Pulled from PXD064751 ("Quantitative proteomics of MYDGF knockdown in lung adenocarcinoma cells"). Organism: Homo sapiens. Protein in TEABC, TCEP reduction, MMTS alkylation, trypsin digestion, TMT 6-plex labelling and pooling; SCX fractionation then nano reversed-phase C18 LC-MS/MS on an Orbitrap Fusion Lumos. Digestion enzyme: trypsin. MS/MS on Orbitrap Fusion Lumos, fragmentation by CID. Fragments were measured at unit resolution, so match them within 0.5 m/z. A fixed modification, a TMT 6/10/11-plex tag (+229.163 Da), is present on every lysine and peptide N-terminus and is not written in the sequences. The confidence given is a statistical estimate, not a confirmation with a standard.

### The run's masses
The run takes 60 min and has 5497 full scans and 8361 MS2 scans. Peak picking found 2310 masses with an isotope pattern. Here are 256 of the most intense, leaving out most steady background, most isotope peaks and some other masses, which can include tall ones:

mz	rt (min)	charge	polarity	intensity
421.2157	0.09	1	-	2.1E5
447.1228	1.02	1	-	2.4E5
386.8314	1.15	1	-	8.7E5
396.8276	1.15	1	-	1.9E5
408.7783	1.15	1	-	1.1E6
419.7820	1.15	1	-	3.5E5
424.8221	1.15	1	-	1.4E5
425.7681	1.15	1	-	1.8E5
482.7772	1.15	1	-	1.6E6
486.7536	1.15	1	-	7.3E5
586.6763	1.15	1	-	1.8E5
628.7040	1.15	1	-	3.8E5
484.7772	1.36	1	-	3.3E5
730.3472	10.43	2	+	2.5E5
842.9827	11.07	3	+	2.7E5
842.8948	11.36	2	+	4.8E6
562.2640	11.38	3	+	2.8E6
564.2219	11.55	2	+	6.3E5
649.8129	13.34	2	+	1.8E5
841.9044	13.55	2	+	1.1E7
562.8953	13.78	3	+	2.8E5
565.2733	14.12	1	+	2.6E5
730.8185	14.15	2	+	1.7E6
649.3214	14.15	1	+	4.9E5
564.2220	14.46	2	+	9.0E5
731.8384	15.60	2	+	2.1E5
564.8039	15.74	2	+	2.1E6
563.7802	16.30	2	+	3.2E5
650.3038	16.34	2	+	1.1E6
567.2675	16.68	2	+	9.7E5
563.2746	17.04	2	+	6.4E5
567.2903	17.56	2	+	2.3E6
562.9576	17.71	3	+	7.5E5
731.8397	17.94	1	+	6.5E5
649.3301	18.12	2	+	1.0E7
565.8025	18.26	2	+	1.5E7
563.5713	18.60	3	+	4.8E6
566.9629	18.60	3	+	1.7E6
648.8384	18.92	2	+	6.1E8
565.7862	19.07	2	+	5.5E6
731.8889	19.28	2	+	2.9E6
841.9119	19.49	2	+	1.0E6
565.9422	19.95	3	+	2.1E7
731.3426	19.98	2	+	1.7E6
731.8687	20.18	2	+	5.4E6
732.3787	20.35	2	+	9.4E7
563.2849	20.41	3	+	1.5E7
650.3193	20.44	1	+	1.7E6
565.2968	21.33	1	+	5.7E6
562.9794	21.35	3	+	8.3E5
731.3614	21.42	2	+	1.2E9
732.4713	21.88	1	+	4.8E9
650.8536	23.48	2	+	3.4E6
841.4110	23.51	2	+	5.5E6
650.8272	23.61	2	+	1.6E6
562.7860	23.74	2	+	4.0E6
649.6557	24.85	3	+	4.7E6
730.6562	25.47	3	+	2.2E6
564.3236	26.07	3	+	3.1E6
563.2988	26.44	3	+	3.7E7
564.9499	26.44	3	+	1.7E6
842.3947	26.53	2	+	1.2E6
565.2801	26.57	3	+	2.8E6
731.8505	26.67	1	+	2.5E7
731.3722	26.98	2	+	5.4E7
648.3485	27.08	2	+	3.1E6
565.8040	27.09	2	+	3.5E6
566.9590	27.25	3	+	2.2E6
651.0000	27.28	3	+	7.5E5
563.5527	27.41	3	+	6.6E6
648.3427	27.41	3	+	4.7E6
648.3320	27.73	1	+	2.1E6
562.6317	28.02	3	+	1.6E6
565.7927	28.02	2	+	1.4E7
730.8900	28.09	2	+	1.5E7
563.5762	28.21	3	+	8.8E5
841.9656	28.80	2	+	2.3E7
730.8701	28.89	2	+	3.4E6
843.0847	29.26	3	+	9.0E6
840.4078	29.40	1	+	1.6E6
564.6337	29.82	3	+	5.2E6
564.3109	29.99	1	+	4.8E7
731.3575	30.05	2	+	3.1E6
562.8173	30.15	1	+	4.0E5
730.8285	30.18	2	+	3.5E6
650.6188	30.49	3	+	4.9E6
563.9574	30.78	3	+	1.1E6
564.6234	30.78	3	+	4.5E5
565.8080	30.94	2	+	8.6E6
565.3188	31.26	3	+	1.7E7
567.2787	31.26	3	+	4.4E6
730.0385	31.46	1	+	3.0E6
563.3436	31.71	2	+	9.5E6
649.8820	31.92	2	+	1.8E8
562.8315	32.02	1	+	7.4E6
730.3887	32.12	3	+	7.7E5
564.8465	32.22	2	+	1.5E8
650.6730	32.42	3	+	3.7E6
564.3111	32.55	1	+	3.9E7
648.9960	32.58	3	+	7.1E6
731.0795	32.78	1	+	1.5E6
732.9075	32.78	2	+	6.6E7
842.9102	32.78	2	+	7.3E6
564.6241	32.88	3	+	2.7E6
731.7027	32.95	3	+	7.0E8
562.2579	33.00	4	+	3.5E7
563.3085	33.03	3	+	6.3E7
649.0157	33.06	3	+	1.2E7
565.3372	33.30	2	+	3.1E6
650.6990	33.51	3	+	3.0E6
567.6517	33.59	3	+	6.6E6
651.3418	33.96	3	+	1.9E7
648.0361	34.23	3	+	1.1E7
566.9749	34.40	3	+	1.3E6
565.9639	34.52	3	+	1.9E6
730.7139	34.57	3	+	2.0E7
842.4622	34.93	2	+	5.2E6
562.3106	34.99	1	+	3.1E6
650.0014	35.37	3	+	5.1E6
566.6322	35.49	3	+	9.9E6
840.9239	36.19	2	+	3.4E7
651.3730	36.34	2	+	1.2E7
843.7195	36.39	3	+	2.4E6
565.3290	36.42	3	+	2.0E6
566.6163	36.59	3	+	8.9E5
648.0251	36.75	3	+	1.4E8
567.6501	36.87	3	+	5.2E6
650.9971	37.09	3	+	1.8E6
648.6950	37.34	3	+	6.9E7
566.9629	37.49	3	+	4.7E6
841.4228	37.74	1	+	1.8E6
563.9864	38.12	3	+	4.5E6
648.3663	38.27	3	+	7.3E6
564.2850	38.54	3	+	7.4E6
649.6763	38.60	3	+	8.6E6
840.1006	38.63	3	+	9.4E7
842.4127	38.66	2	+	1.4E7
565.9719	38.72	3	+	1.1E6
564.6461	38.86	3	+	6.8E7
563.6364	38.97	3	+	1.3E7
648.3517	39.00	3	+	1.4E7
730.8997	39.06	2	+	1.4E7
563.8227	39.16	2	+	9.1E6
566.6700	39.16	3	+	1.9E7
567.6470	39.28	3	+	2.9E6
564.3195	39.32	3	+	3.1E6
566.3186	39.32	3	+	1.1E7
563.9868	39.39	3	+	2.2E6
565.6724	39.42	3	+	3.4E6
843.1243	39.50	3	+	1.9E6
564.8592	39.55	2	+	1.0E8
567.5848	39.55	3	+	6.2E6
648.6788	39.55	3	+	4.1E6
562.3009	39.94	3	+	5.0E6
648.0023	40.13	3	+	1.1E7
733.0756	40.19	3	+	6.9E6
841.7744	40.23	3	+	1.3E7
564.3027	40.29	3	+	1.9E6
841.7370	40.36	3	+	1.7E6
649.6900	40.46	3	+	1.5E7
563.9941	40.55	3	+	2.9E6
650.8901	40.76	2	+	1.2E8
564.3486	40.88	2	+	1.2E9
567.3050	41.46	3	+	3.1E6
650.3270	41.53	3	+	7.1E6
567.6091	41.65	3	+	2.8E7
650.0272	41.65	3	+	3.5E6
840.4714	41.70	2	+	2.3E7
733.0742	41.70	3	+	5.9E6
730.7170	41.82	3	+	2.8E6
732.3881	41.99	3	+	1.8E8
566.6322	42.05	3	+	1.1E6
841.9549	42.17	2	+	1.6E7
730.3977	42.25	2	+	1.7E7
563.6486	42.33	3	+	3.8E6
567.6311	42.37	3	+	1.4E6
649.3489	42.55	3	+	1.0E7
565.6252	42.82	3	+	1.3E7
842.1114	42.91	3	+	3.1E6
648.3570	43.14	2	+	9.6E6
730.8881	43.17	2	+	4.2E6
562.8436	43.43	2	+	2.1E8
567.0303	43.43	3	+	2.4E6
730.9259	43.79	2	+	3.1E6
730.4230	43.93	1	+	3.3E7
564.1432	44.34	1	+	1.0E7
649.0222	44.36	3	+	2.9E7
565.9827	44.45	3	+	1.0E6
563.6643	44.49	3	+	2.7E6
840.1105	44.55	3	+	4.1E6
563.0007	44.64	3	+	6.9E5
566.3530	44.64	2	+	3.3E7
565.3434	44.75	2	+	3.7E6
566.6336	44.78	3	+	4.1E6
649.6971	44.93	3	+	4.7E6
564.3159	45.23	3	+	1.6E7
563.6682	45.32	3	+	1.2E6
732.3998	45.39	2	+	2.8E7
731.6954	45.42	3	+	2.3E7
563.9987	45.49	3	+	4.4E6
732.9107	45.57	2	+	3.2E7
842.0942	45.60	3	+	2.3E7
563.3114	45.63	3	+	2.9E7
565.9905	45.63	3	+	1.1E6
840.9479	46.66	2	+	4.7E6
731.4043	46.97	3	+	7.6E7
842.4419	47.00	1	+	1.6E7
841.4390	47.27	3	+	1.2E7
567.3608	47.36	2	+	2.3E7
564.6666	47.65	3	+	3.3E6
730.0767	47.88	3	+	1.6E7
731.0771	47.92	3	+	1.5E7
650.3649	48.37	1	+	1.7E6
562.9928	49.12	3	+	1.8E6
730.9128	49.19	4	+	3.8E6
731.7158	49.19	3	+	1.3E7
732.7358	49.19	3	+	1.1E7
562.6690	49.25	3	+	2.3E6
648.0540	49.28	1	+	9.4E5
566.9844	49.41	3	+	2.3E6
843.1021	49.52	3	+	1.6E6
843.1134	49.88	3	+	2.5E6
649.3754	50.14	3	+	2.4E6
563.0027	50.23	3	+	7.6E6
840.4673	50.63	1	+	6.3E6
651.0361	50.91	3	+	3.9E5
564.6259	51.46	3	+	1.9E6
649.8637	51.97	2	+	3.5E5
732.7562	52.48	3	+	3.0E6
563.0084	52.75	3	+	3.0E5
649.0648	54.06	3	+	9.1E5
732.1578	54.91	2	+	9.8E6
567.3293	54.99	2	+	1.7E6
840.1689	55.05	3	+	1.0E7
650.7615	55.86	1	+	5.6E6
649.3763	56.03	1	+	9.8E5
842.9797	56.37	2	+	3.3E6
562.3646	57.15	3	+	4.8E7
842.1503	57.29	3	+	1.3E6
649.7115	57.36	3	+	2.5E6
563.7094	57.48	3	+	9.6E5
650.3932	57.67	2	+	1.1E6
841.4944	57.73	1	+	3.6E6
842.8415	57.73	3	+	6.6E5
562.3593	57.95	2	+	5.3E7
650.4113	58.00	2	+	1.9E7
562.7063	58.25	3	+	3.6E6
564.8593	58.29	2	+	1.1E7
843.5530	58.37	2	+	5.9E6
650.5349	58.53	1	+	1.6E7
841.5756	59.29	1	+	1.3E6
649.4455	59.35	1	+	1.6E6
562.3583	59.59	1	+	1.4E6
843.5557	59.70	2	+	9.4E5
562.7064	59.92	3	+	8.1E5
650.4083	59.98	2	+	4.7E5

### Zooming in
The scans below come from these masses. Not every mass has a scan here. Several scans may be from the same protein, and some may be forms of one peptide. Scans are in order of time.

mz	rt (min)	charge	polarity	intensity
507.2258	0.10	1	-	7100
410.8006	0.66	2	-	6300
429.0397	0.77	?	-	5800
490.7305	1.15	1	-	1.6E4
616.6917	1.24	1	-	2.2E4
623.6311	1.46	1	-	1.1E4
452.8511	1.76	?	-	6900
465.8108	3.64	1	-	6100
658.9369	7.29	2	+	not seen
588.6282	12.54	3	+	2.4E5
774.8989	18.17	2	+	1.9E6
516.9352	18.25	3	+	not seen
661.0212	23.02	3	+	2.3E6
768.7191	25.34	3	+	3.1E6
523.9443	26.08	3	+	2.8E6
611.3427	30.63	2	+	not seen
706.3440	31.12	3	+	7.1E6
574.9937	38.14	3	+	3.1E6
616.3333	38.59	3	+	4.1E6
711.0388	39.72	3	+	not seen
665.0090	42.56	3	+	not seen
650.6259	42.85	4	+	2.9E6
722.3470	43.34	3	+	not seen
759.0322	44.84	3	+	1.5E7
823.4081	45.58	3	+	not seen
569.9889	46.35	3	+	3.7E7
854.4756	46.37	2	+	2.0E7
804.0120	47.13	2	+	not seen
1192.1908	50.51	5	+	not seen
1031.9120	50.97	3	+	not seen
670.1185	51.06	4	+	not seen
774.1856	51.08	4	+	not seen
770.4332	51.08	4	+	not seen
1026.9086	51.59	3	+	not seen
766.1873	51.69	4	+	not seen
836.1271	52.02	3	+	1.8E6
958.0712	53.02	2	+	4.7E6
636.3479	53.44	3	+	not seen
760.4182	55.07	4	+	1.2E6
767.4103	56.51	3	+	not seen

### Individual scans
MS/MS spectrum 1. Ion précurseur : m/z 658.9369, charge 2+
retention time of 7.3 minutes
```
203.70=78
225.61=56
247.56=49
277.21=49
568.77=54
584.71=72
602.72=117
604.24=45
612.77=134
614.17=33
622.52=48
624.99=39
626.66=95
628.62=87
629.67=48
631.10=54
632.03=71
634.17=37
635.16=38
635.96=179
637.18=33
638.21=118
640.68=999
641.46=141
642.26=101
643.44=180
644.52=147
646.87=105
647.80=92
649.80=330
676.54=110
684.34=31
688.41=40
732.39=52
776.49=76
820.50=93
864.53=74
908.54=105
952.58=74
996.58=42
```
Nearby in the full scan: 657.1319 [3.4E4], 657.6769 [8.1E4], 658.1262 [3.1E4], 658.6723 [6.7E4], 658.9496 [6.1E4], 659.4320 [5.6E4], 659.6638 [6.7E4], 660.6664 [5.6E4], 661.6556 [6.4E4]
Call: unassigned

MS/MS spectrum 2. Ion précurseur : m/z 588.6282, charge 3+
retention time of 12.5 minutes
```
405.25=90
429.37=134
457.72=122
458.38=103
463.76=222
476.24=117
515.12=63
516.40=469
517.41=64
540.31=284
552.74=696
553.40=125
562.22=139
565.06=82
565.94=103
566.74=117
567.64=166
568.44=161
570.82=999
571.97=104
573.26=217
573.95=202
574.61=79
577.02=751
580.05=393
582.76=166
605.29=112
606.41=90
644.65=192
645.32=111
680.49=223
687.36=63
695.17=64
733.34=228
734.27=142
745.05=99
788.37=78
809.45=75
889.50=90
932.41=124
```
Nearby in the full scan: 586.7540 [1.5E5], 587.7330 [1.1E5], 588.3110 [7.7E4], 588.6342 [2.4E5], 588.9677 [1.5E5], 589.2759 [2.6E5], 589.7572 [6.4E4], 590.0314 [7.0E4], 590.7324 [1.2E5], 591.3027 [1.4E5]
Call: EEAQTSGVQEAETR, 0.90
Fragment assignments: 405.25 (y3); 476.24 (y4); 605.29 (y5); 733.34 (y6); 889.50 (y8); 687.36 (b4); 788.37 (b5); 932.41 (b7); 516.40 (b8^2); 580.05 (b9^2); 680.49 (b11^2); 745.05 (b12^2); 457.72 (b7-H2O^2); 582.76 (prec-H2O^3); 734.27 (y6 isotope)

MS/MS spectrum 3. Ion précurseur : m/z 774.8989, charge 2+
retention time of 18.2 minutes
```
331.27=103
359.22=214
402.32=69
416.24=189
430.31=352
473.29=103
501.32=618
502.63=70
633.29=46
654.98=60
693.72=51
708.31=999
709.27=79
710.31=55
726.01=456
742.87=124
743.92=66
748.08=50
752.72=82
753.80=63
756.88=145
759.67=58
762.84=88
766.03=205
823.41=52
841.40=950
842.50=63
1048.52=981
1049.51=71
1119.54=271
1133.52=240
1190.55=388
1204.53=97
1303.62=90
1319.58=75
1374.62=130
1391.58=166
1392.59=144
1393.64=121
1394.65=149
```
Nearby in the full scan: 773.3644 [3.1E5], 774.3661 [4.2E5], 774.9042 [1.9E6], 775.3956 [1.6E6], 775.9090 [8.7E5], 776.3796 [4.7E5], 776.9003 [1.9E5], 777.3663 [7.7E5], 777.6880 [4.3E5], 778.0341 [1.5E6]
Call: EAAPQDYEAVAR, 0.99
Fragment assignments: 416.24 (y4); 708.31 (y6); 1048.52 (y9); 1119.54 (y10); 1190.55 (y11); 359.22 (b1); 430.31 (b2); 501.32 (b3); 841.40 (b6); 1133.52 (b8); 1204.53 (b9); 1303.62 (b10); 1374.62 (b11); 331.27 (a1); 402.32 (a2); 473.29 (a3); 766.03 (prec-H2O^2); 842.50 (b6 isotope); 1049.51 (y9 isotope)

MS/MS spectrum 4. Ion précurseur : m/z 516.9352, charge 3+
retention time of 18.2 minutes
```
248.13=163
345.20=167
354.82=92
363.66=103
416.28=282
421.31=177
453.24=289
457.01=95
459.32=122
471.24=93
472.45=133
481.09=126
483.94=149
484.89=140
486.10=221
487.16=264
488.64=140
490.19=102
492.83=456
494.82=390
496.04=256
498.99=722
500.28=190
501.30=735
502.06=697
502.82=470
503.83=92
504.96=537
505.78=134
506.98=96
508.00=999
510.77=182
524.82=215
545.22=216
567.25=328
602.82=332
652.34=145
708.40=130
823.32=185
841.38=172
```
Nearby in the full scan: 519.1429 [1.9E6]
Same neutral mass as scan 3, in a different charge state and at about the same time. Recurring here: that scan's b3, b6 and y4.
Call: EAAPQDYEAVAR, 0.99
Fragment assignments: 345.20 (y3); 416.28 (y4); 545.22 (y5); 354.82 (y6^2); 823.32 (y7); 524.82 (y9^2); 501.30 (b3); 841.38 (b6); 421.31 (b6^2); 567.25 (b8^2); 602.82 (b9^2); 652.34 (b10^2); 708.40 (y6 or b5-H2O)

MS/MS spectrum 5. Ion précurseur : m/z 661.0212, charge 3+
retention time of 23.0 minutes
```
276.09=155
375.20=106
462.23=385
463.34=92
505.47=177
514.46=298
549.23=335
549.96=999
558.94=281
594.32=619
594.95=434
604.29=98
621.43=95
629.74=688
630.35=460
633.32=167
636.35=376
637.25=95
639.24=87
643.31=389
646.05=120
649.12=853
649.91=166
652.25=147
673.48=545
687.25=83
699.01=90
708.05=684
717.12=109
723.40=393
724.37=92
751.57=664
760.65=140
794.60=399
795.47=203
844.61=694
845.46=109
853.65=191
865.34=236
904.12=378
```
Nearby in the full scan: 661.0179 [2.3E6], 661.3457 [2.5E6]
Call: VTVGDAATTAAASSSSVTR, 0.90
Fragment assignments: 276.09 (y2); 375.20 (y3); 462.23 (y4); 549.23 (y5); 636.35 (y6); 723.40 (y7); 794.60 (y8); 865.34 (y9); 558.94 (b10^2); 594.32 (b11^2); 629.74 (b12^2); 673.48 (b13^2); 717.12 (b14^2); 760.65 (b15^2); 853.65 (b17^2); 904.12 (b18^2); 514.46 (b9-H2O^2); 549.96 (b10-H2O^2); 708.05 (b14-H2O^2); 751.57 (b15-H2O^2); 844.61 (b17-H2O^2); 463.34 (y4 isotope); 637.25 (y6 isotope); 724.37 (y7 isotope); 795.47 (y8 isotope)

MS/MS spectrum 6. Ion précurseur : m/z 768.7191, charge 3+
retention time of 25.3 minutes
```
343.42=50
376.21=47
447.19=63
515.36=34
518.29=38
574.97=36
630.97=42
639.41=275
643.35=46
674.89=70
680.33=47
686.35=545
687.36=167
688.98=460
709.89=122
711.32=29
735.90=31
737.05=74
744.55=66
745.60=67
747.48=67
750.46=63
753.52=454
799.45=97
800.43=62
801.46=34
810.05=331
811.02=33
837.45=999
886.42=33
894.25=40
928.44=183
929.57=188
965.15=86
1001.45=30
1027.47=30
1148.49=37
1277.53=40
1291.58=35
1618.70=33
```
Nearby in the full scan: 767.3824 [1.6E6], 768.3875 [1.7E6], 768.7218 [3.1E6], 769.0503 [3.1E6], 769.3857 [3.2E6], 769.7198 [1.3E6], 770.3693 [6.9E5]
Call: ITAQENDM[Oxidation]EVELPAAANSR, 0.99
Fragment assignments: 376.21 (y3); 447.19 (y4); 518.29 (y5); 686.35 (y7); 799.45 (y8); 928.44 (y9); 1027.47 (y10); 709.89 (y13^2); 515.36 (b3); 643.35 (b4); 1001.45 (b7); 1148.49 (b8); 1277.53 (b9); 639.41 (b9^2); 688.98 (b10^2); 753.52 (b11^2); 1618.70 (b12); 810.05 (b12^2); 929.57 (b15^2); 965.15 (b16^2); 687.36 (y7 isotope); 800.43 (y8 isotope)

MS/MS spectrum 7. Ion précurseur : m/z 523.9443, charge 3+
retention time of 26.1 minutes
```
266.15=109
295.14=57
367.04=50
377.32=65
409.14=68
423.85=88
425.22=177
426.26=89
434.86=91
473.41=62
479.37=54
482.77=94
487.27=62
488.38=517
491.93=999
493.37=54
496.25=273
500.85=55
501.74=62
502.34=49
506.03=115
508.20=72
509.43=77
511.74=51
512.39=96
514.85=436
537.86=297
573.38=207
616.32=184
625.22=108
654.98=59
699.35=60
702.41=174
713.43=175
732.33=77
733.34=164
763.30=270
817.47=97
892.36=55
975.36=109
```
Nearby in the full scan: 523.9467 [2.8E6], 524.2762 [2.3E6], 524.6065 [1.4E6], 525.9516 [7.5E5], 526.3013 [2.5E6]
Call: YVPLDQEAYSR, 0.99
Fragment assignments: 425.22 (y3); 496.25 (y4); 625.22 (y5); 377.32 (y6^2); 434.86 (y7^2); 702.41 (b4); 817.47 (b5); 409.14 (b5^2); 473.41 (b6^2); 537.86 (b7^2); 573.38 (b8^2); 654.98 (b9^2)

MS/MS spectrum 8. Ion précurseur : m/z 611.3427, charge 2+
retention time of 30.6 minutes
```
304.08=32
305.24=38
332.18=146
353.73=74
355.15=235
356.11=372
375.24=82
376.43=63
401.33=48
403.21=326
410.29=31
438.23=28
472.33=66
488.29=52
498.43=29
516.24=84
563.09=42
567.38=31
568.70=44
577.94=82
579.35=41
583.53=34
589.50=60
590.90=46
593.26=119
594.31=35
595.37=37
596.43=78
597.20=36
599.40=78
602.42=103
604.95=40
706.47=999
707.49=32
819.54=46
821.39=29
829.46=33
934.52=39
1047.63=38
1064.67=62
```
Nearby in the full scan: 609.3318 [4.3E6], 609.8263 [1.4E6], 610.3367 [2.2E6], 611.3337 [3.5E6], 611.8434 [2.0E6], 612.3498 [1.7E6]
Call: unknown

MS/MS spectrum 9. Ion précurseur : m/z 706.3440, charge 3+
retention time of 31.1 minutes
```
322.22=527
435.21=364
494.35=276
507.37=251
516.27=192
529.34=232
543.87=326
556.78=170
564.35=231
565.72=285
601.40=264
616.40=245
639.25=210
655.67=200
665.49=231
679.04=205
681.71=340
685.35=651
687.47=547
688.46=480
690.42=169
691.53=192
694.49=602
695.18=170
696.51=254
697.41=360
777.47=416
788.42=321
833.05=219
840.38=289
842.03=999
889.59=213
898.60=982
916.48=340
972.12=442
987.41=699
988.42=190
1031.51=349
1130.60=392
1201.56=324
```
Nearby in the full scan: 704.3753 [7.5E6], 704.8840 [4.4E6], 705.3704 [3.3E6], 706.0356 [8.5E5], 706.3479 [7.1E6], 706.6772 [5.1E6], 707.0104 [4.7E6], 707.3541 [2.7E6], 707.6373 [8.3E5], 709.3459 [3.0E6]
Call: GEISATQDVM[Oxidation]M[Oxidation]EEIFR, 0.99
Fragment assignments: 322.22 (y2); 435.21 (y3); 564.35 (y4); 840.38 (y6); 987.41 (y7); 494.35 (y7^2); 543.87 (y8^2); 1201.56 (y9); 601.40 (y9^2); 665.49 (y10^2); 529.34 (b3); 616.40 (b4); 687.47 (b5); 788.42 (b6); 916.48 (b7); 1031.51 (b8); 516.27 (b8^2); 1130.60 (b9); 565.72 (b9^2); 639.25 (b10^2); 777.47 (b12^2); 842.03 (b13^2); 898.60 (b14^2); 972.12 (b15^2); 507.37 (b8-H2O^2); 556.78 (b9-H2O^2); 833.05 (b13-H2O^2); 889.59 (b14-H2O^2); 988.42 (y7 isotope)

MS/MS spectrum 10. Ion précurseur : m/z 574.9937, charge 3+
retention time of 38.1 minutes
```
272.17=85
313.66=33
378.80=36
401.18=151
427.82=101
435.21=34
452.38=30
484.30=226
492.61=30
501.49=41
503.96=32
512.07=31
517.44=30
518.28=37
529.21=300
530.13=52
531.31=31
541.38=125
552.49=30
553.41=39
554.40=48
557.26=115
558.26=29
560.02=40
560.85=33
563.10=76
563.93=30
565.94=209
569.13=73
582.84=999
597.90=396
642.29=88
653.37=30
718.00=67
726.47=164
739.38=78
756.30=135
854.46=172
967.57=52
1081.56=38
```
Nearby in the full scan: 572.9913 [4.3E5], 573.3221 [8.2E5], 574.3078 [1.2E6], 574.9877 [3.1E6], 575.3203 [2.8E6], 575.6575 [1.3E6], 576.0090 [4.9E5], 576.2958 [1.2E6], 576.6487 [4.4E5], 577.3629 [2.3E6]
Call: GELPLDINIQEPR, 0.99
Fragment assignments: 272.17 (y2); 401.18 (y3); 529.21 (y4); 642.29 (y5); 756.30 (y6); 378.80 (y6^2); 435.21 (y7^2); 492.61 (y8^2); 739.38 (b5); 854.46 (b6); 427.82 (b6^2); 967.57 (b7); 1081.56 (b8); 541.38 (b8^2); 726.47 (b11^2); 597.90 (y10^2 or b9^2); 530.13 (y4 isotope)

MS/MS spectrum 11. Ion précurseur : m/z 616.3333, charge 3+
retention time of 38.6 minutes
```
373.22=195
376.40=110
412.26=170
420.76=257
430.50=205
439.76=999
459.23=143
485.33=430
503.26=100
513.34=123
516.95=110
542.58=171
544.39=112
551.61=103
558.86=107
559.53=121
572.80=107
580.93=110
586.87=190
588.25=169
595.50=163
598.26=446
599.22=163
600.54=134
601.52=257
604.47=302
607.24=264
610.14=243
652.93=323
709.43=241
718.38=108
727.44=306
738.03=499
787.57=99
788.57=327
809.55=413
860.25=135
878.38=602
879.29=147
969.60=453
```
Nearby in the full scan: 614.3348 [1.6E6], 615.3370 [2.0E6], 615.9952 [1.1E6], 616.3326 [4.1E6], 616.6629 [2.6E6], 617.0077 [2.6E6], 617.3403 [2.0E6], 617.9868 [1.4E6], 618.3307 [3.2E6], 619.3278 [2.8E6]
Call: IFLGADAEEEIGTPR, 0.60; alternatively AVLVDLEPGTM[Oxidation]DSVR, 0.15; alternatively something else, 0.25
Fragment assignments for the first candidate: 373.22 (y3); 558.86 (y10^2); 459.23 (b7^2); 588.25 (b9^2); 652.93 (b10^2); 709.43 (b11^2); 738.03 (b12^2); 788.57 (b13^2); 412.26 (y4-H2O)

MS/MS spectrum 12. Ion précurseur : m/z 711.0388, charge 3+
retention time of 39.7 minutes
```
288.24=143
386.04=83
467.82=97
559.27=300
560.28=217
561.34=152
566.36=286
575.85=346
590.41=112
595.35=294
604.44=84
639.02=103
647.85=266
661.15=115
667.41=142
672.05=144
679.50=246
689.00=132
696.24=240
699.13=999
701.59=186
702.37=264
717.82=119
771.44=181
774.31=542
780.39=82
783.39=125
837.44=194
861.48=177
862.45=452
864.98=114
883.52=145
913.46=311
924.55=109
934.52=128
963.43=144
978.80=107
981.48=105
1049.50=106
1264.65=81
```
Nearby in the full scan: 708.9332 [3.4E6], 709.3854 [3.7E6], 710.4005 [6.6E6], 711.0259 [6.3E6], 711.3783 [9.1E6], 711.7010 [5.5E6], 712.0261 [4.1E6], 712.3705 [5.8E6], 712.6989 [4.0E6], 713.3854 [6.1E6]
Call: AM[Oxidation]LPLYDTGSGTIYDLR, 0.99
Fragment assignments: 288.24 (y2); 566.36 (y4); 679.50 (y5); 780.39 (y6); 837.44 (y7); 924.55 (y8); 981.48 (y9); 771.44 (b5); 934.52 (b6); 467.82 (b6^2); 1049.50 (b7); 575.85 (b8^2); 604.44 (b9^2); 647.85 (b10^2); 783.39 (b13^2); 864.98 (b14^2); 590.41 (y11-H2O^2); 672.05 (y12-H2O^2); 595.35 (b9-H2O^2); 639.02 (b10-H2O^2); 667.41 (b11-H2O^2); 717.82 (b12-H2O^2); 774.31 (b13-H2O^2); 913.46 (b15-H2O^2)

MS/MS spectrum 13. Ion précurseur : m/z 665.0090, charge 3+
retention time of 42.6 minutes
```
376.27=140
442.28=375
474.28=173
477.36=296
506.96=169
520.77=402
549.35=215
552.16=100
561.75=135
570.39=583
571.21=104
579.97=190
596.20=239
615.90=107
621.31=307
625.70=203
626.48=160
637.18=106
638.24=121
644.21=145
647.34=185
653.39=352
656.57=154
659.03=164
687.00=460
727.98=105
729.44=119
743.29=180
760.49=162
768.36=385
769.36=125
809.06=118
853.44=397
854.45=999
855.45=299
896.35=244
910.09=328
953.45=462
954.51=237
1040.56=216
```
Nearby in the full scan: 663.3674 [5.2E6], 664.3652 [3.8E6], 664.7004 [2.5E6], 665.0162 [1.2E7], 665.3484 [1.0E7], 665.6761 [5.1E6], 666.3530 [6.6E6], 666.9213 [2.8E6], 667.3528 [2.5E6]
Call: IVPEGEWGQFM[Oxidation]DALR, 0.99
Fragment assignments: 474.28 (y4); 621.31 (y5); 768.36 (y6); 896.35 (y7); 953.45 (y8); 477.36 (y8^2); 570.39 (y9^2); 727.98 (y12^2); 442.28 (b2); 854.45 (b6); 1040.56 (b7); 520.77 (b7^2); 549.35 (b8^2); 687.00 (b10^2); 760.49 (b11^2); 853.44 (b13^2); 910.09 (b14^2); 809.06 (b12-H2O^2); 659.03 (prec-H2O^3); 769.36 (y6 isotope); 855.45 (b6 isotope); 954.51 (y8 isotope)

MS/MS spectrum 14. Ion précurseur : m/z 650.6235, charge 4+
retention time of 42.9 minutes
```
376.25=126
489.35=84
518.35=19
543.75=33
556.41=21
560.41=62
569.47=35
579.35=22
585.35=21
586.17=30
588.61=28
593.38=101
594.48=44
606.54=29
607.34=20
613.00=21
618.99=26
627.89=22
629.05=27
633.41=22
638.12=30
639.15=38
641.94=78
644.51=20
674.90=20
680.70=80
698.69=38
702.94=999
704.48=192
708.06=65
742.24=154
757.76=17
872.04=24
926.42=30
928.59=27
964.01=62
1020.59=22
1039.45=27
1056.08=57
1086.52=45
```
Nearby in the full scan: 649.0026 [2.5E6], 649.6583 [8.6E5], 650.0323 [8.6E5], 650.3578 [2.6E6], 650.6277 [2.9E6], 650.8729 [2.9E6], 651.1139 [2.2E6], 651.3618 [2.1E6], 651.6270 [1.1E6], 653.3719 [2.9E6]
Call: IIITGDEDVDQDQALALAIK, 0.90
Fragment assignments: 376.25 (y1); 489.35 (y2); 560.41 (y3); 708.06 (y11^2); 569.47 (b3); 1086.52 (b8); 593.38 (b9^2); 872.04 (b14^2); 964.01 (b16^2); 1020.59 (b17^2); 1056.08 (b18^2)

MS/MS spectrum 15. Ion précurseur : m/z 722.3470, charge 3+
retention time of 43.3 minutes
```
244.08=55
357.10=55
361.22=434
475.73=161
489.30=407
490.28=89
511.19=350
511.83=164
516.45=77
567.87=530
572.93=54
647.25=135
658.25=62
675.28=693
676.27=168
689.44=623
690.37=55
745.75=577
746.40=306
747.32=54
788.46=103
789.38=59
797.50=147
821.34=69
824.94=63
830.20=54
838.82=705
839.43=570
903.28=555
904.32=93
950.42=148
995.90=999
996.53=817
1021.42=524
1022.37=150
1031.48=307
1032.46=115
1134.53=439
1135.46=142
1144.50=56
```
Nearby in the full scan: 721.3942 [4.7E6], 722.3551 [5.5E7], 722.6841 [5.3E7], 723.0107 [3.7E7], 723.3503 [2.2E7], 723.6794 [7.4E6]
Call: QQEANETLAEM[Oxidation]EEELR, 0.90
Fragment assignments: 675.28 (y5); 511.83 (y8^2); 745.75 (b11^2); 995.90 (b15^2); 676.27 (y5 isotope)

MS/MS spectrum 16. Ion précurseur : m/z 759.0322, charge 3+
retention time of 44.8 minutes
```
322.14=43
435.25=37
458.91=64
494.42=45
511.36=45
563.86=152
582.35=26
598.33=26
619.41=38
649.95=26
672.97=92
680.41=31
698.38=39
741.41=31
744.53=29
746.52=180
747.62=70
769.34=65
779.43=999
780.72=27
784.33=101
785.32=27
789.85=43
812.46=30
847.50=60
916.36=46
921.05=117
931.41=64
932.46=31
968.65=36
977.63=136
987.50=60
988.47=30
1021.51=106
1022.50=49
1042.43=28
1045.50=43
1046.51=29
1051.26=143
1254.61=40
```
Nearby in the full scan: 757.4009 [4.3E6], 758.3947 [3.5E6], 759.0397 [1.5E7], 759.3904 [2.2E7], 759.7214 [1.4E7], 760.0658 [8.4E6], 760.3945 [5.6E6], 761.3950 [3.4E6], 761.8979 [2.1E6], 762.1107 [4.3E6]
Call: YM[Oxidation]TQFADQNFSDFLFR, 0.90
Fragment assignments: 322.14 (y2); 435.25 (y3); 582.35 (y4); 784.33 (y6); 931.41 (y7); 1045.50 (y8); 769.34 (b4); 916.36 (b5); 987.50 (b6); 672.97 (b9^2); 746.52 (b10^2); 789.85 (b11^2); 847.50 (b12^2); 921.05 (b13^2); 977.63 (b14^2); 1051.26 (b15^2); 785.32 (y6 isotope); 932.46 (y7 isotope); 988.47 (b6 isotope); 1046.51 (y8 isotope)

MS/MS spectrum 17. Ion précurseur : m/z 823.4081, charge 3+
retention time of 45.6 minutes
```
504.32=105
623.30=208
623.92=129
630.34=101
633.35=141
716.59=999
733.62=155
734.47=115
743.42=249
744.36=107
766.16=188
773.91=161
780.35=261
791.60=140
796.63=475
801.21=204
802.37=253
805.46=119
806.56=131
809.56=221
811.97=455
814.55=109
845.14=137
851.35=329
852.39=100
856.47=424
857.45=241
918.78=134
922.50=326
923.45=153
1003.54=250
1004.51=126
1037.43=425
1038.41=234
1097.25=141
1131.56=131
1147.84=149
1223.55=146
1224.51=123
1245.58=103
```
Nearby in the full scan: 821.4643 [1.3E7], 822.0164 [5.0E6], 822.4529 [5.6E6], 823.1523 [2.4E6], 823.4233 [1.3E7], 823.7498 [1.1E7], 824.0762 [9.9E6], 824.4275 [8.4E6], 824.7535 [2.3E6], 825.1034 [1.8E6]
Call: LASEILM[Oxidation]QNWDAAM[Oxidation]EDLTR, 0.99
Fragment assignments: 504.32 (y4); 633.35 (y5); 780.35 (y6); 851.35 (y7); 922.50 (y8); 1037.43 (y9); 1223.55 (y10); 733.62 (y12^2); 630.34 (b4); 743.42 (b5); 856.47 (b6); 1003.54 (b7); 1131.56 (b8); 1245.58 (b9); 623.30 (b9^2); 716.59 (b10^2); 773.91 (b11^2); 809.56 (b12^2); 845.14 (b13^2); 1097.25 (b17^2); 1147.84 (b18^2); 744.36 (b5 isotope); 852.39 (y7 isotope); 857.45 (b6 isotope); 923.45 (y8 isotope); 1004.51 (b7 isotope); 1038.41 (y9 isotope); 1224.51 (y10 isotope)

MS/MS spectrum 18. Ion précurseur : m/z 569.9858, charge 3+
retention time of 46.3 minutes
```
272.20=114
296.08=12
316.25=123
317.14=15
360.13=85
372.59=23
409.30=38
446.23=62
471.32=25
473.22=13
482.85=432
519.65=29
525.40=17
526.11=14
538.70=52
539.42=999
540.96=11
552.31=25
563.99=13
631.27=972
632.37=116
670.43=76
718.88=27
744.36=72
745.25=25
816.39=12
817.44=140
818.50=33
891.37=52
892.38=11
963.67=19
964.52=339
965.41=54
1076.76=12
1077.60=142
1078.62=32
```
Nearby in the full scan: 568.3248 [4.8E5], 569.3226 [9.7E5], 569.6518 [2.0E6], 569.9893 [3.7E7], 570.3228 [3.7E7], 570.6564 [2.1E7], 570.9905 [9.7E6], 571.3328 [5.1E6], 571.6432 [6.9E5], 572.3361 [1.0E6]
Call: VLEVFFIPM[Oxidation]DPR, 0.90
Fragment assignments: 272.20 (y2); 631.27 (y5); 316.25 (y5^2); 744.36 (y6); 372.59 (y6^2); 891.37 (y7); 446.23 (y7^2); 519.65 (y8^2); 670.43 (b4); 817.44 (b5); 409.30 (b5^2); 964.52 (b6); 482.85 (b6^2); 1077.60 (b7); 539.42 (b7^2); 718.88 (b10^2); 632.37 (y5 isotope); 745.25 (y6 isotope); 818.50 (b5 isotope); 892.38 (y7 isotope); 965.41 (b6 isotope); 1078.62 (b7 isotope)

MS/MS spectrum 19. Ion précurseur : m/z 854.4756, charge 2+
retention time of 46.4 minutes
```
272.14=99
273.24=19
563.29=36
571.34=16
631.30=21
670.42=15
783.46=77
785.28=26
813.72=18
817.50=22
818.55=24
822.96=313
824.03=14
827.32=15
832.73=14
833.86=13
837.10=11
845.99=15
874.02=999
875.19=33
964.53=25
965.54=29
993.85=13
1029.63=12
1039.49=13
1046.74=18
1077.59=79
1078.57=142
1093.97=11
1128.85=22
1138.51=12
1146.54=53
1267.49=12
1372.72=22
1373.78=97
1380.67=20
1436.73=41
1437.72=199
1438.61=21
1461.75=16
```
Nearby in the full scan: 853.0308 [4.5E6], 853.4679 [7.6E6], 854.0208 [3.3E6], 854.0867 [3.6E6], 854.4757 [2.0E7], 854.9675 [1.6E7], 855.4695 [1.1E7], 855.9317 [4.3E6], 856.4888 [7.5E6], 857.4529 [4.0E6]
Same neutral mass as scan 18, at another charge and at about the same time. Recurring here: scan 18's b4, b5, b6, b7, y2 and y5.
Call: VLEVFFIPM[Oxidation]DPR, 0.99
Fragment assignments: 272.14 (y2); 631.30 (y5); 571.34 (b3); 670.42 (b4); 817.50 (b5); 964.53 (b6); 1077.59 (b7); 1436.73 (b10)

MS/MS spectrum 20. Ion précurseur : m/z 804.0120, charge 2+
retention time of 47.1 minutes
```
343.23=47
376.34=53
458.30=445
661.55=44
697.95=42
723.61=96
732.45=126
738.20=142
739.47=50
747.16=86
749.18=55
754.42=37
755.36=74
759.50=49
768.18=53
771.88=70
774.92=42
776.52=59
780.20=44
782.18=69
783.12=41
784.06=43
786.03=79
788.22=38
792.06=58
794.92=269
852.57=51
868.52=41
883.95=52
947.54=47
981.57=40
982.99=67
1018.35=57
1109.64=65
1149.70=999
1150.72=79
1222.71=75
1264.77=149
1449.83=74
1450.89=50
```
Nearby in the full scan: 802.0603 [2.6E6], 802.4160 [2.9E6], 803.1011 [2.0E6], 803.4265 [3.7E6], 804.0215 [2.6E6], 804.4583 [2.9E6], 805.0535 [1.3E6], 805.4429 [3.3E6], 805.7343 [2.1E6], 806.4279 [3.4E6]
Call: IDPTVLLGALPLR, 0.99
Fragment assignments: 739.47 (y7); 852.57 (y8); 1149.70 (y11); 1264.77 (y12); 343.23 (b1); 458.30 (b2); 755.36 (b5); 868.52 (b6); 981.57 (b7); 1109.64 (b9); 1222.71 (b10); 794.92 (prec-H2O^2); 1150.72 (y11 isotope)

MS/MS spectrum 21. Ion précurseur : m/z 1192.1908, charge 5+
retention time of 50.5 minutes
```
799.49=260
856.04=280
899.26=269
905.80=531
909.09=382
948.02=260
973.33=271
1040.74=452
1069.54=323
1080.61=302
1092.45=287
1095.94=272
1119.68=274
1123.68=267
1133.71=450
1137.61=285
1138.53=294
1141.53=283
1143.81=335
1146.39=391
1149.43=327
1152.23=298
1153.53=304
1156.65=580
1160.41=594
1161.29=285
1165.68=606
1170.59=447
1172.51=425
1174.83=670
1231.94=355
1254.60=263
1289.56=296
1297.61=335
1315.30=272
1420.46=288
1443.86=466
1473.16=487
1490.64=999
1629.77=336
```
Call: no confident match

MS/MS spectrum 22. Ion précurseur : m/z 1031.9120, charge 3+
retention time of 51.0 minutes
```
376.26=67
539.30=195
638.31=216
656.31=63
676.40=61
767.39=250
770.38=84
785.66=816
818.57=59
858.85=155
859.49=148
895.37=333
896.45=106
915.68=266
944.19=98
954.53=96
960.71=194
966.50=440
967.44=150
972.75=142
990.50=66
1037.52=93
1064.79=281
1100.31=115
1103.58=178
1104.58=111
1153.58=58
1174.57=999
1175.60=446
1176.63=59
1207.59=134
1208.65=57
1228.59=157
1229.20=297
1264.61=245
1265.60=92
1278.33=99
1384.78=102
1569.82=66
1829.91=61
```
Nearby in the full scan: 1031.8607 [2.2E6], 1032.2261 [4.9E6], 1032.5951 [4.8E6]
Call: LAYVAAGDLAPINAFIGGLAAQEVM[Dioxidation]K, 0.90
Fragment assignments: 376.26 (y1); 539.30 (y2); 638.31 (y3); 767.39 (y4); 895.37 (y5); 966.50 (y6); 1037.52 (y7); 1207.59 (y9); 1264.61 (y10); 960.71 (y16^2); 676.40 (b4); 818.57 (b6); 990.50 (b8); 1103.58 (b9); 1174.57 (b10); 1384.78 (b12); 1569.82 (b14); 785.66 (b14^2); 858.85 (b15^2); 1829.91 (b16); 915.68 (b16^2); 944.19 (b17^2); 972.75 (b18^2); 1064.79 (b20^2); 1100.31 (b21^2); 1228.59 (b23^2); 1278.33 (b24^2); 896.45 (y5 isotope); 967.44 (y6 isotope); 1104.58 (b9 isotope); 1175.60 (b10 isotope); 1208.65 (y9 isotope); 1265.60 (y10 isotope)

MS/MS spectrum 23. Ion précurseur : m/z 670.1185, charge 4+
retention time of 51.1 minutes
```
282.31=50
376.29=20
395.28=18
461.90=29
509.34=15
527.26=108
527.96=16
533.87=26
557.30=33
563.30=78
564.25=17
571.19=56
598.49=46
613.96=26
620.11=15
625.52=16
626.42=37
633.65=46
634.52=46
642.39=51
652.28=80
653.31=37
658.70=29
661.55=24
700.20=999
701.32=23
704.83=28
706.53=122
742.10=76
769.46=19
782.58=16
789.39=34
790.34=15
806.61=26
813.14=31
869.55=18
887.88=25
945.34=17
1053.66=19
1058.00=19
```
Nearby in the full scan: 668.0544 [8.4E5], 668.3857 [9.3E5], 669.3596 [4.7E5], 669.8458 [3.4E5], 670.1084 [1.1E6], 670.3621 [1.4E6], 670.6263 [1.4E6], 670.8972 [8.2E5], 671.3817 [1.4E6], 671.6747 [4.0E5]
Call: ILGGVISAISEAAAQ[Deamidated]YNPEPPPPR, 0.75; alternatively ILGGVISAISEAAAQYN[Deamidated]PEPPPPR, 0.10; alternatively something else, 0.15
Fragment assignments for the first candidate: 563.30 (y5); 282.31 (y5^2); 789.39 (y7); 533.87 (y9^2); 598.49 (y10^2); 704.83 (y13^2); 813.14 (y15^2); 527.26 (b9^2); 706.53 (b13^2); 742.10 (b14^2); 806.61 (b15^2); 564.25 (y5 isotope); 790.34 (y7 isotope)

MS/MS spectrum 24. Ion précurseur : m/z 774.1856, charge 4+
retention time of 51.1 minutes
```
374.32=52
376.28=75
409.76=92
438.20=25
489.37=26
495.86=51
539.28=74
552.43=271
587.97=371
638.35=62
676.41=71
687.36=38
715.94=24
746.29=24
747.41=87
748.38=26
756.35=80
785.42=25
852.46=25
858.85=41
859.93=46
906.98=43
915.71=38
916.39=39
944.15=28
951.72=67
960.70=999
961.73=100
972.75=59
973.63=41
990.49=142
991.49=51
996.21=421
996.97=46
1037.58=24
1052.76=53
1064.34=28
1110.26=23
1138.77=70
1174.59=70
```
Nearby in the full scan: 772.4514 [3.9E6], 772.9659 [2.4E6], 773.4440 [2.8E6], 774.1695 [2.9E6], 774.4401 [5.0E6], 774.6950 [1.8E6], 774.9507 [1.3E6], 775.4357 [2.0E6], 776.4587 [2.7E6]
Call: LAYVAAGDLAPINAFIGGLAAQEVM[Dioxidation]K, 0.40; alternatively something else, 0.60
Fragment assignments: 376.28 (y1); 539.28 (y2); 638.35 (y3); 1037.58 (y7); 960.70 (y16^2); 996.21 (y17^2); 1052.76 (y18^2); 1110.26 (y19^2); 1138.77 (y20^2); 676.41 (b4); 747.41 (b5); 409.76 (b6^2); 990.49 (b8); 552.43 (b9^2); 587.97 (b10^2); 785.42 (b14^2); 915.71 (b16^2); 944.15 (b17^2); 748.38 (b5 isotope); 991.49 (b8 isotope)

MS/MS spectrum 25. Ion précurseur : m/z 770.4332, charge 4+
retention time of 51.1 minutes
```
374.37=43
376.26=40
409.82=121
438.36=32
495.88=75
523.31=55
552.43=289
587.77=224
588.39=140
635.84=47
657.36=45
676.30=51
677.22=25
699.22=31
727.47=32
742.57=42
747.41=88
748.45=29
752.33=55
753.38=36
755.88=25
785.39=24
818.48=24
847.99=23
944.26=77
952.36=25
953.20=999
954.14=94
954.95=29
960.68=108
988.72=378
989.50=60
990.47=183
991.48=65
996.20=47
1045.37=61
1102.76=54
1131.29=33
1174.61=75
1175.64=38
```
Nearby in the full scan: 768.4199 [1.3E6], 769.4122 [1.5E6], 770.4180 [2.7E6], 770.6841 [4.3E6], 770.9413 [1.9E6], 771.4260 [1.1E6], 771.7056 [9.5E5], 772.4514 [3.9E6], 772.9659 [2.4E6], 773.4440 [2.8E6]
Against scan 22, the neutral mass is about 15.01 Da lighter. Shared peaks include scan 22's b4, b6, b8, b14^2 and y1. Moved by the same mass, divided by the ion's charge: that scan's y16^2 to 953.20.
Call: LAYVAAGDLAPINAFIGGLAAQ[Deamidated]EVM[Oxidation]K, 0.50; alternatively LAYVAAGDLAPIN[Deamidated]AFIGGLAAQEVM[Oxidation]K, 0.15; alternatively something else, 0.35
Fragment assignments for the first candidate: 376.26 (y1); 523.31 (y2); 847.99 (y14^2); 953.20 (y16^2); 988.72 (y17^2); 1102.76 (y19^2); 1131.29 (y20^2); 676.30 (b4); 747.41 (b5); 818.48 (b6); 409.82 (b6^2); 990.47 (b8); 552.43 (b9^2); 785.39 (b14^2); 587.77 (b10^2 or y9-H2O^2); 677.22 (b4 isotope); 748.45 (b5 isotope); 991.48 (b8 isotope)

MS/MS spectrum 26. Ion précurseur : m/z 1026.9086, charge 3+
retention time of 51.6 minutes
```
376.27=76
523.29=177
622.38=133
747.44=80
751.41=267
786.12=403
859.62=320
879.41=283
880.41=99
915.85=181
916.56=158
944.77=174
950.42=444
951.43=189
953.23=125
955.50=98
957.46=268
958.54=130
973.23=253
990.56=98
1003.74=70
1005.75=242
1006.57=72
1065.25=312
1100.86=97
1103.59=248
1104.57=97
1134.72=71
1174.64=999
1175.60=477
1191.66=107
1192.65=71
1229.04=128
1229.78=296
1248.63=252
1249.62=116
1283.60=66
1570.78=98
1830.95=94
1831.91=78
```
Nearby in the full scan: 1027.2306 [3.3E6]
Against scan 22, the neutral mass is about 15.01 Da lighter. The peaks in common include that scan's b9, b10, b14^2, b16^2, b18^2, b20^2, b23^2 and y1. Shifted by that mass, divided by the ion's charge: that scan's y16^2 to 953.23.
Call: LAYVAAGDLAPIN[Deamidated]AFIGGLAAQEVM[Oxidation]K, 0.90
Fragment assignments: 376.27 (y1); 523.29 (y2); 622.38 (y3); 751.41 (y4); 879.41 (y5); 950.42 (y6); 1134.72 (y8); 1191.66 (y9); 1248.63 (y10); 953.23 (y16^2); 747.44 (b5); 990.56 (b8); 1103.59 (b9); 1174.64 (b10); 1570.78 (b14); 786.12 (b14^2); 859.62 (b15^2); 1830.95 (b16); 915.85 (b16^2); 944.77 (b17^2); 973.23 (b18^2); 1065.25 (b20^2); 1100.86 (b21^2); 1229.04 (b23^2); 880.41 (y5 isotope); 951.43 (y6 isotope); 1104.57 (b9 isotope); 1175.60 (b10 isotope); 1192.65 (y9 isotope); 1249.62 (y10 isotope); 1831.91 (b16 isotope)

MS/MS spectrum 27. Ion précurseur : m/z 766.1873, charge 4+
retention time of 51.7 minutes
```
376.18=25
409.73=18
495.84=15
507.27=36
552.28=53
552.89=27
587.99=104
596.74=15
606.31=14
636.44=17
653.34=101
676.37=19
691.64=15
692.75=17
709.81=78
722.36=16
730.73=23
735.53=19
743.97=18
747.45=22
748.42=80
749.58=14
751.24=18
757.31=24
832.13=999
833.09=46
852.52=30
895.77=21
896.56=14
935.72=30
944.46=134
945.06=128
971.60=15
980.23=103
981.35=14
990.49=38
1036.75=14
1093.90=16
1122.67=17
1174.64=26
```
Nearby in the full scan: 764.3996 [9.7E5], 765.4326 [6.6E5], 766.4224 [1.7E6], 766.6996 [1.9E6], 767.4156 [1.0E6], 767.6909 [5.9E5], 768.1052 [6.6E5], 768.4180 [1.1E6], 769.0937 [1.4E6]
Relative to scan 22, this peptide measures about 31.99 Da lighter. Recurring here: scan 22's b8, b10 and y1. Moved by the same mass: scan 22's y2 to 507.27.
Call: LAYVAAGDLAPINAFIGGLAAQEVMK, 0.99
Fragment assignments: 376.18 (y1); 507.27 (y2); 980.23 (y17^2); 747.45 (b5); 990.49 (b8); 552.28 (b9^2); 1174.64 (b10); 587.99 (b10^2); 944.46 (y16^2 or b17^2)

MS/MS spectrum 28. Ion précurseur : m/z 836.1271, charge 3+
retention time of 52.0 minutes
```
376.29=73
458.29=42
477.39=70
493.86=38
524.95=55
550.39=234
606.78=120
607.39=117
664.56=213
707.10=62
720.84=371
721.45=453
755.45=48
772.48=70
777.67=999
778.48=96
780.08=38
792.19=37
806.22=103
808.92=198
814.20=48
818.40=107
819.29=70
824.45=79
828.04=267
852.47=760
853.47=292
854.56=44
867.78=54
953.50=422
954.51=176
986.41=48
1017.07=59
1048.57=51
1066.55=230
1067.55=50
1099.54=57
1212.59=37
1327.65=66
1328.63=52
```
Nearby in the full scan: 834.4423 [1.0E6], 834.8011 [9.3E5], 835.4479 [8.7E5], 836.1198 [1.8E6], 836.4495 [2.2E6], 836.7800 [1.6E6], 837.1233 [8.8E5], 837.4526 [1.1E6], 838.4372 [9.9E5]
Call: EVYFM[Oxidation]AIIDILTPYDTK, 0.99
Fragment assignments: 376.29 (y1); 755.45 (y4); 852.47 (y5); 953.50 (y6); 1066.55 (y7); 458.29 (b2); 986.41 (b6); 1099.54 (b7); 550.39 (b7^2); 1212.59 (b8); 606.78 (b8^2); 1327.65 (b9); 664.56 (b9^2); 720.84 (b10^2); 777.67 (b11^2); 828.04 (b12^2); 1048.57 (y7-H2O); 853.47 (y5 isotope); 954.51 (y6 isotope); 1067.55 (y7 isotope); 1328.63 (b9 isotope)

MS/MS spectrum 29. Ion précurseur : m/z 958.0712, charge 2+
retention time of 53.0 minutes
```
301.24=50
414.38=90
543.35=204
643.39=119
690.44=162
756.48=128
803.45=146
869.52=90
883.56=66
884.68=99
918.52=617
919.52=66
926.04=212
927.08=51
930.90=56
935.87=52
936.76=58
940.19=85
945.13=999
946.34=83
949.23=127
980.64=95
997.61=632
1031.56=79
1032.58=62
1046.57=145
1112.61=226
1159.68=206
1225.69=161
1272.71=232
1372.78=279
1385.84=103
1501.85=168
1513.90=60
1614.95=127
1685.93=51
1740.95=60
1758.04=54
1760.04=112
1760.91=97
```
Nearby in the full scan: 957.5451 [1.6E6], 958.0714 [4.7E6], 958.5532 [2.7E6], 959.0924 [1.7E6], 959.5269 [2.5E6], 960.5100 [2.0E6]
Call: ALEFLDQLLLQNIR, 0.99
Fragment assignments: 643.39 (y5); 756.48 (y6); 869.52 (y7); 997.61 (y8); 1112.61 (y9); 1225.69 (y10); 1372.78 (y11); 1501.85 (y12); 1614.95 (y13); 301.24 (b1); 414.38 (b2); 543.35 (b3); 690.44 (b4); 803.45 (b5); 918.52 (b6); 1046.57 (b7); 1159.68 (b8); 1272.71 (b9); 1385.84 (b10); 1513.90 (b11); 1740.95 (b13); 980.64 (y8-NH3); 949.23 (prec-H2O^2); 919.52 (b6 isotope)

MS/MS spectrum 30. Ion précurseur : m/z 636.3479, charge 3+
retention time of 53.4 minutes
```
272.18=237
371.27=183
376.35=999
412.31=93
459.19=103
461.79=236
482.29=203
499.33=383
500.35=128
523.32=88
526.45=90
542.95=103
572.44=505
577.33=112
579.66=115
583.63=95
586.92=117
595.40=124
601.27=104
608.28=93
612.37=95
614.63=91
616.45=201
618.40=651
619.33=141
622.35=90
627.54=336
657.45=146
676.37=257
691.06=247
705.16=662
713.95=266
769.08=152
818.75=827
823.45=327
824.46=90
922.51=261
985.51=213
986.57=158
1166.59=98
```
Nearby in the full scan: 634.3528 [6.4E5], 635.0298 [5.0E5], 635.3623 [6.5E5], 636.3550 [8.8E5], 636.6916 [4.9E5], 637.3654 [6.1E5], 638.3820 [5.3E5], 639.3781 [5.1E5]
Call: GFLEFVED[Dehydrated]FIQVPR, 0.40; alternatively GFLEFVE[Dehydrated]DFIQVPR, 0.05; alternatively something else, 0.55
Fragment assignments for the first candidate: 272.18 (y2); 371.27 (y3); 499.33 (y4); 612.37 (y5); 985.51 (y8); 542.95 (y9^2); 616.45 (y10^2); 676.37 (b4); 823.45 (b5); 922.51 (b6); 461.79 (b6^2); 526.45 (b7^2); 705.16 (b10^2); 769.08 (b11^2); 818.75 (b12^2); 482.29 (y4-NH3); 595.40 (y5-NH3); 500.35 (y4 isotope); 824.46 (b5 isotope); 986.57 (y8 isotope)

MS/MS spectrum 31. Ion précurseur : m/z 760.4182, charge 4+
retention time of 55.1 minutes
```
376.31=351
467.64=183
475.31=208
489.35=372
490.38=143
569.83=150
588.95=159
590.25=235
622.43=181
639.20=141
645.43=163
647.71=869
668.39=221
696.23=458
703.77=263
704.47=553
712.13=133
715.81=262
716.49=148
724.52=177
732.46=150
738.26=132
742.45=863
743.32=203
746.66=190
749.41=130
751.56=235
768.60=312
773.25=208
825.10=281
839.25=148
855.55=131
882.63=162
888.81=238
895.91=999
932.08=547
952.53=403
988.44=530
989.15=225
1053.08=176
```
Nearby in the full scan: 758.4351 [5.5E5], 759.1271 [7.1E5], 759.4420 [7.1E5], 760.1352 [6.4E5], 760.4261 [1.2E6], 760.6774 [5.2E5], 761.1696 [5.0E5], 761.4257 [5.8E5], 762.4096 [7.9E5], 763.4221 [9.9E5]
Call: EVM[Oxidation]FLGELEEILDVIEPSQFVK, 0.90
Fragment assignments: 376.31 (y1); 475.31 (y2); 622.43 (y3); 588.95 (y8^2); 696.23 (y10^2); 768.60 (b11^2); 825.10 (b12^2); 882.63 (b13^2); 932.08 (b14^2); 988.44 (b15^2); 1053.08 (b16^2); 732.46 (y4-H2O)

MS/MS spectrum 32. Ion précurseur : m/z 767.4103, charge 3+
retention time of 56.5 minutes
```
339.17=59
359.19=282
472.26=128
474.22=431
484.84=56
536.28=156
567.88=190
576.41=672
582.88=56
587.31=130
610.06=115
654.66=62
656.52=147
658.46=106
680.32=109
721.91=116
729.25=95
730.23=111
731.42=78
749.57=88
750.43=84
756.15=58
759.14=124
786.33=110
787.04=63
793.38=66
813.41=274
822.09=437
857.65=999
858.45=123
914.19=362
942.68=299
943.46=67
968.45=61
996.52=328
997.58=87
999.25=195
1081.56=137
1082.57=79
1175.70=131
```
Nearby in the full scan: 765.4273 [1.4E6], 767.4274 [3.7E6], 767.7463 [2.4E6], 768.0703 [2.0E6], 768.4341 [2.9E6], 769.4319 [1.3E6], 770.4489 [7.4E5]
Call: GYFEELITM[Oxidation]LEAALGLER, 0.90
Fragment assignments: 474.22 (y4); 587.31 (y5); 658.46 (y6); 858.45 (y8); 968.45 (b6); 484.84 (b6^2); 1081.56 (b7); 721.91 (b10^2); 786.33 (b11^2); 822.09 (b12^2); 857.65 (b13^2); 914.19 (b14^2); 942.68 (b15^2); 999.25 (b16^2); 656.52 (b9-H2O^2); 813.41 (b12-H2O^2 or b12-NH3^2); 1082.57 (b7 isotope)

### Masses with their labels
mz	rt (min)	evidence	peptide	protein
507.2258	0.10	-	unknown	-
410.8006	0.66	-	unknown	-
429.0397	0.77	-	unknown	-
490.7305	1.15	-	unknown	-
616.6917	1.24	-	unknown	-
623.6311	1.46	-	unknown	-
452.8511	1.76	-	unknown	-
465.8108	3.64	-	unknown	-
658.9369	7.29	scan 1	unknown	-
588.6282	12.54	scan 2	EEAQTSGVQEAETR	EHBP1L1
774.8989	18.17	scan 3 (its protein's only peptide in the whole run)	EAAPQDYEAVAR	ESPL1 (rests on one peptide)
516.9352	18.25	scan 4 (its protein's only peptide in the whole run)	EAAPQDYEAVAR	ESPL1 (rests on one peptide)
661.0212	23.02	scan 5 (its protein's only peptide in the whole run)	VTVGDAATTAAASSSSVTR	ZBTB21 (rests on one peptide)
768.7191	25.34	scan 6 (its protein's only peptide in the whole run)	ITAQENDM[Oxidation]EVELPAAANSR	KIF2C (rests on one peptide)
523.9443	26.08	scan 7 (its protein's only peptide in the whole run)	YVPLDQEAYSR	SLC27A4 (rests on one peptide)
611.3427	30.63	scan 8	unknown	-
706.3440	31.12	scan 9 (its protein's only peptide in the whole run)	GEISATQDVM[Oxidation]M[Oxidation]EEIFR	BLMH (rests on one peptide)
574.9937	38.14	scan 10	GELPLDINIQEPR	SFXN3
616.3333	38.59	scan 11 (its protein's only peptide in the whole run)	IFLGADAEEEIGTPR (uncertain)	RBL1, if the peptide is right (rests on one peptide)
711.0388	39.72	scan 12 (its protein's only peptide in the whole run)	AM[Oxidation]LPLYDTGSGTIYDLR	GLCE (rests on one peptide)
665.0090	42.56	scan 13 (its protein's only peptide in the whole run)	IVPEGEWGQFM[Oxidation]DALR	NSUN2 (rests on one peptide)
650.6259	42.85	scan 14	IIITGDEDVDQDQALALAIK	EPB41L1
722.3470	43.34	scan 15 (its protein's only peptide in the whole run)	QQEANETLAEM[Oxidation]EEELR	VTI1B (rests on one peptide)
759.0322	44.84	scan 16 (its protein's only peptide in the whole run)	YM[Oxidation]TQFADQNFSDFLFR	NUP133 (rests on one peptide)
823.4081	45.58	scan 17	LASEILM[Oxidation]QNWDAAM[Oxidation]EDLTR	EIF3E
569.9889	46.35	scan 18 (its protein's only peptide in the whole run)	VLEVFFIPM[Oxidation]DPR	USP11 (rests on one peptide)
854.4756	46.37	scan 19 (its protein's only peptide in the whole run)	VLEVFFIPM[Oxidation]DPR	USP11 (rests on one peptide)
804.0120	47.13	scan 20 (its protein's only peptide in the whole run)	IDPTVLLGALPLR	PTPMT1 (rests on one peptide)
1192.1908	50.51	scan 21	unknown	-
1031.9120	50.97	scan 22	LAYVAAGDLAPINAFIGGLAAQEVM[Dioxidation]K	UBA1
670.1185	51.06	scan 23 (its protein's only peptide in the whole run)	ILGGVISAISEAAAQ[Deamidated]YNPEPPPPR (site uncertain)	CAPNS1 (rests on one peptide)
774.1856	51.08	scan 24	LAYVAAGDLAPINAFIGGLAAQEVM[Dioxidation]K (only a guess)	UBA1, if the peptide is right
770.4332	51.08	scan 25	LAYVAAGDLAPINAFIGGLAAQ[Deamidated]EVM[Oxidation]K (uncertain)	UBA1, if the peptide is right
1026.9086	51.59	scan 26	LAYVAAGDLAPIN[Deamidated]AFIGGLAAQEVM[Oxidation]K	UBA1
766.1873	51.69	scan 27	LAYVAAGDLAPINAFIGGLAAQEVMK	UBA1
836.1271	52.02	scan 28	EVYFM[Oxidation]AIIDILTPYDTK	PIP4K2B
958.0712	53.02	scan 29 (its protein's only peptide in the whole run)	ALEFLDQLLLQNIR	NCAPD3 (rests on one peptide)
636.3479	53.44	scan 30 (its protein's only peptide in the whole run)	GFLEFVED[Dehydrated]FIQVPR (only a guess)	FXR1, if the peptide is right (rests on one peptide)
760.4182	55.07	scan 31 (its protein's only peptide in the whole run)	EVM[Oxidation]FLGELEEILDVIEPSQFVK	PPP2R5E (rests on one peptide)
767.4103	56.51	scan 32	GYFEELITM[Oxidation]LEAALGLER	CLTC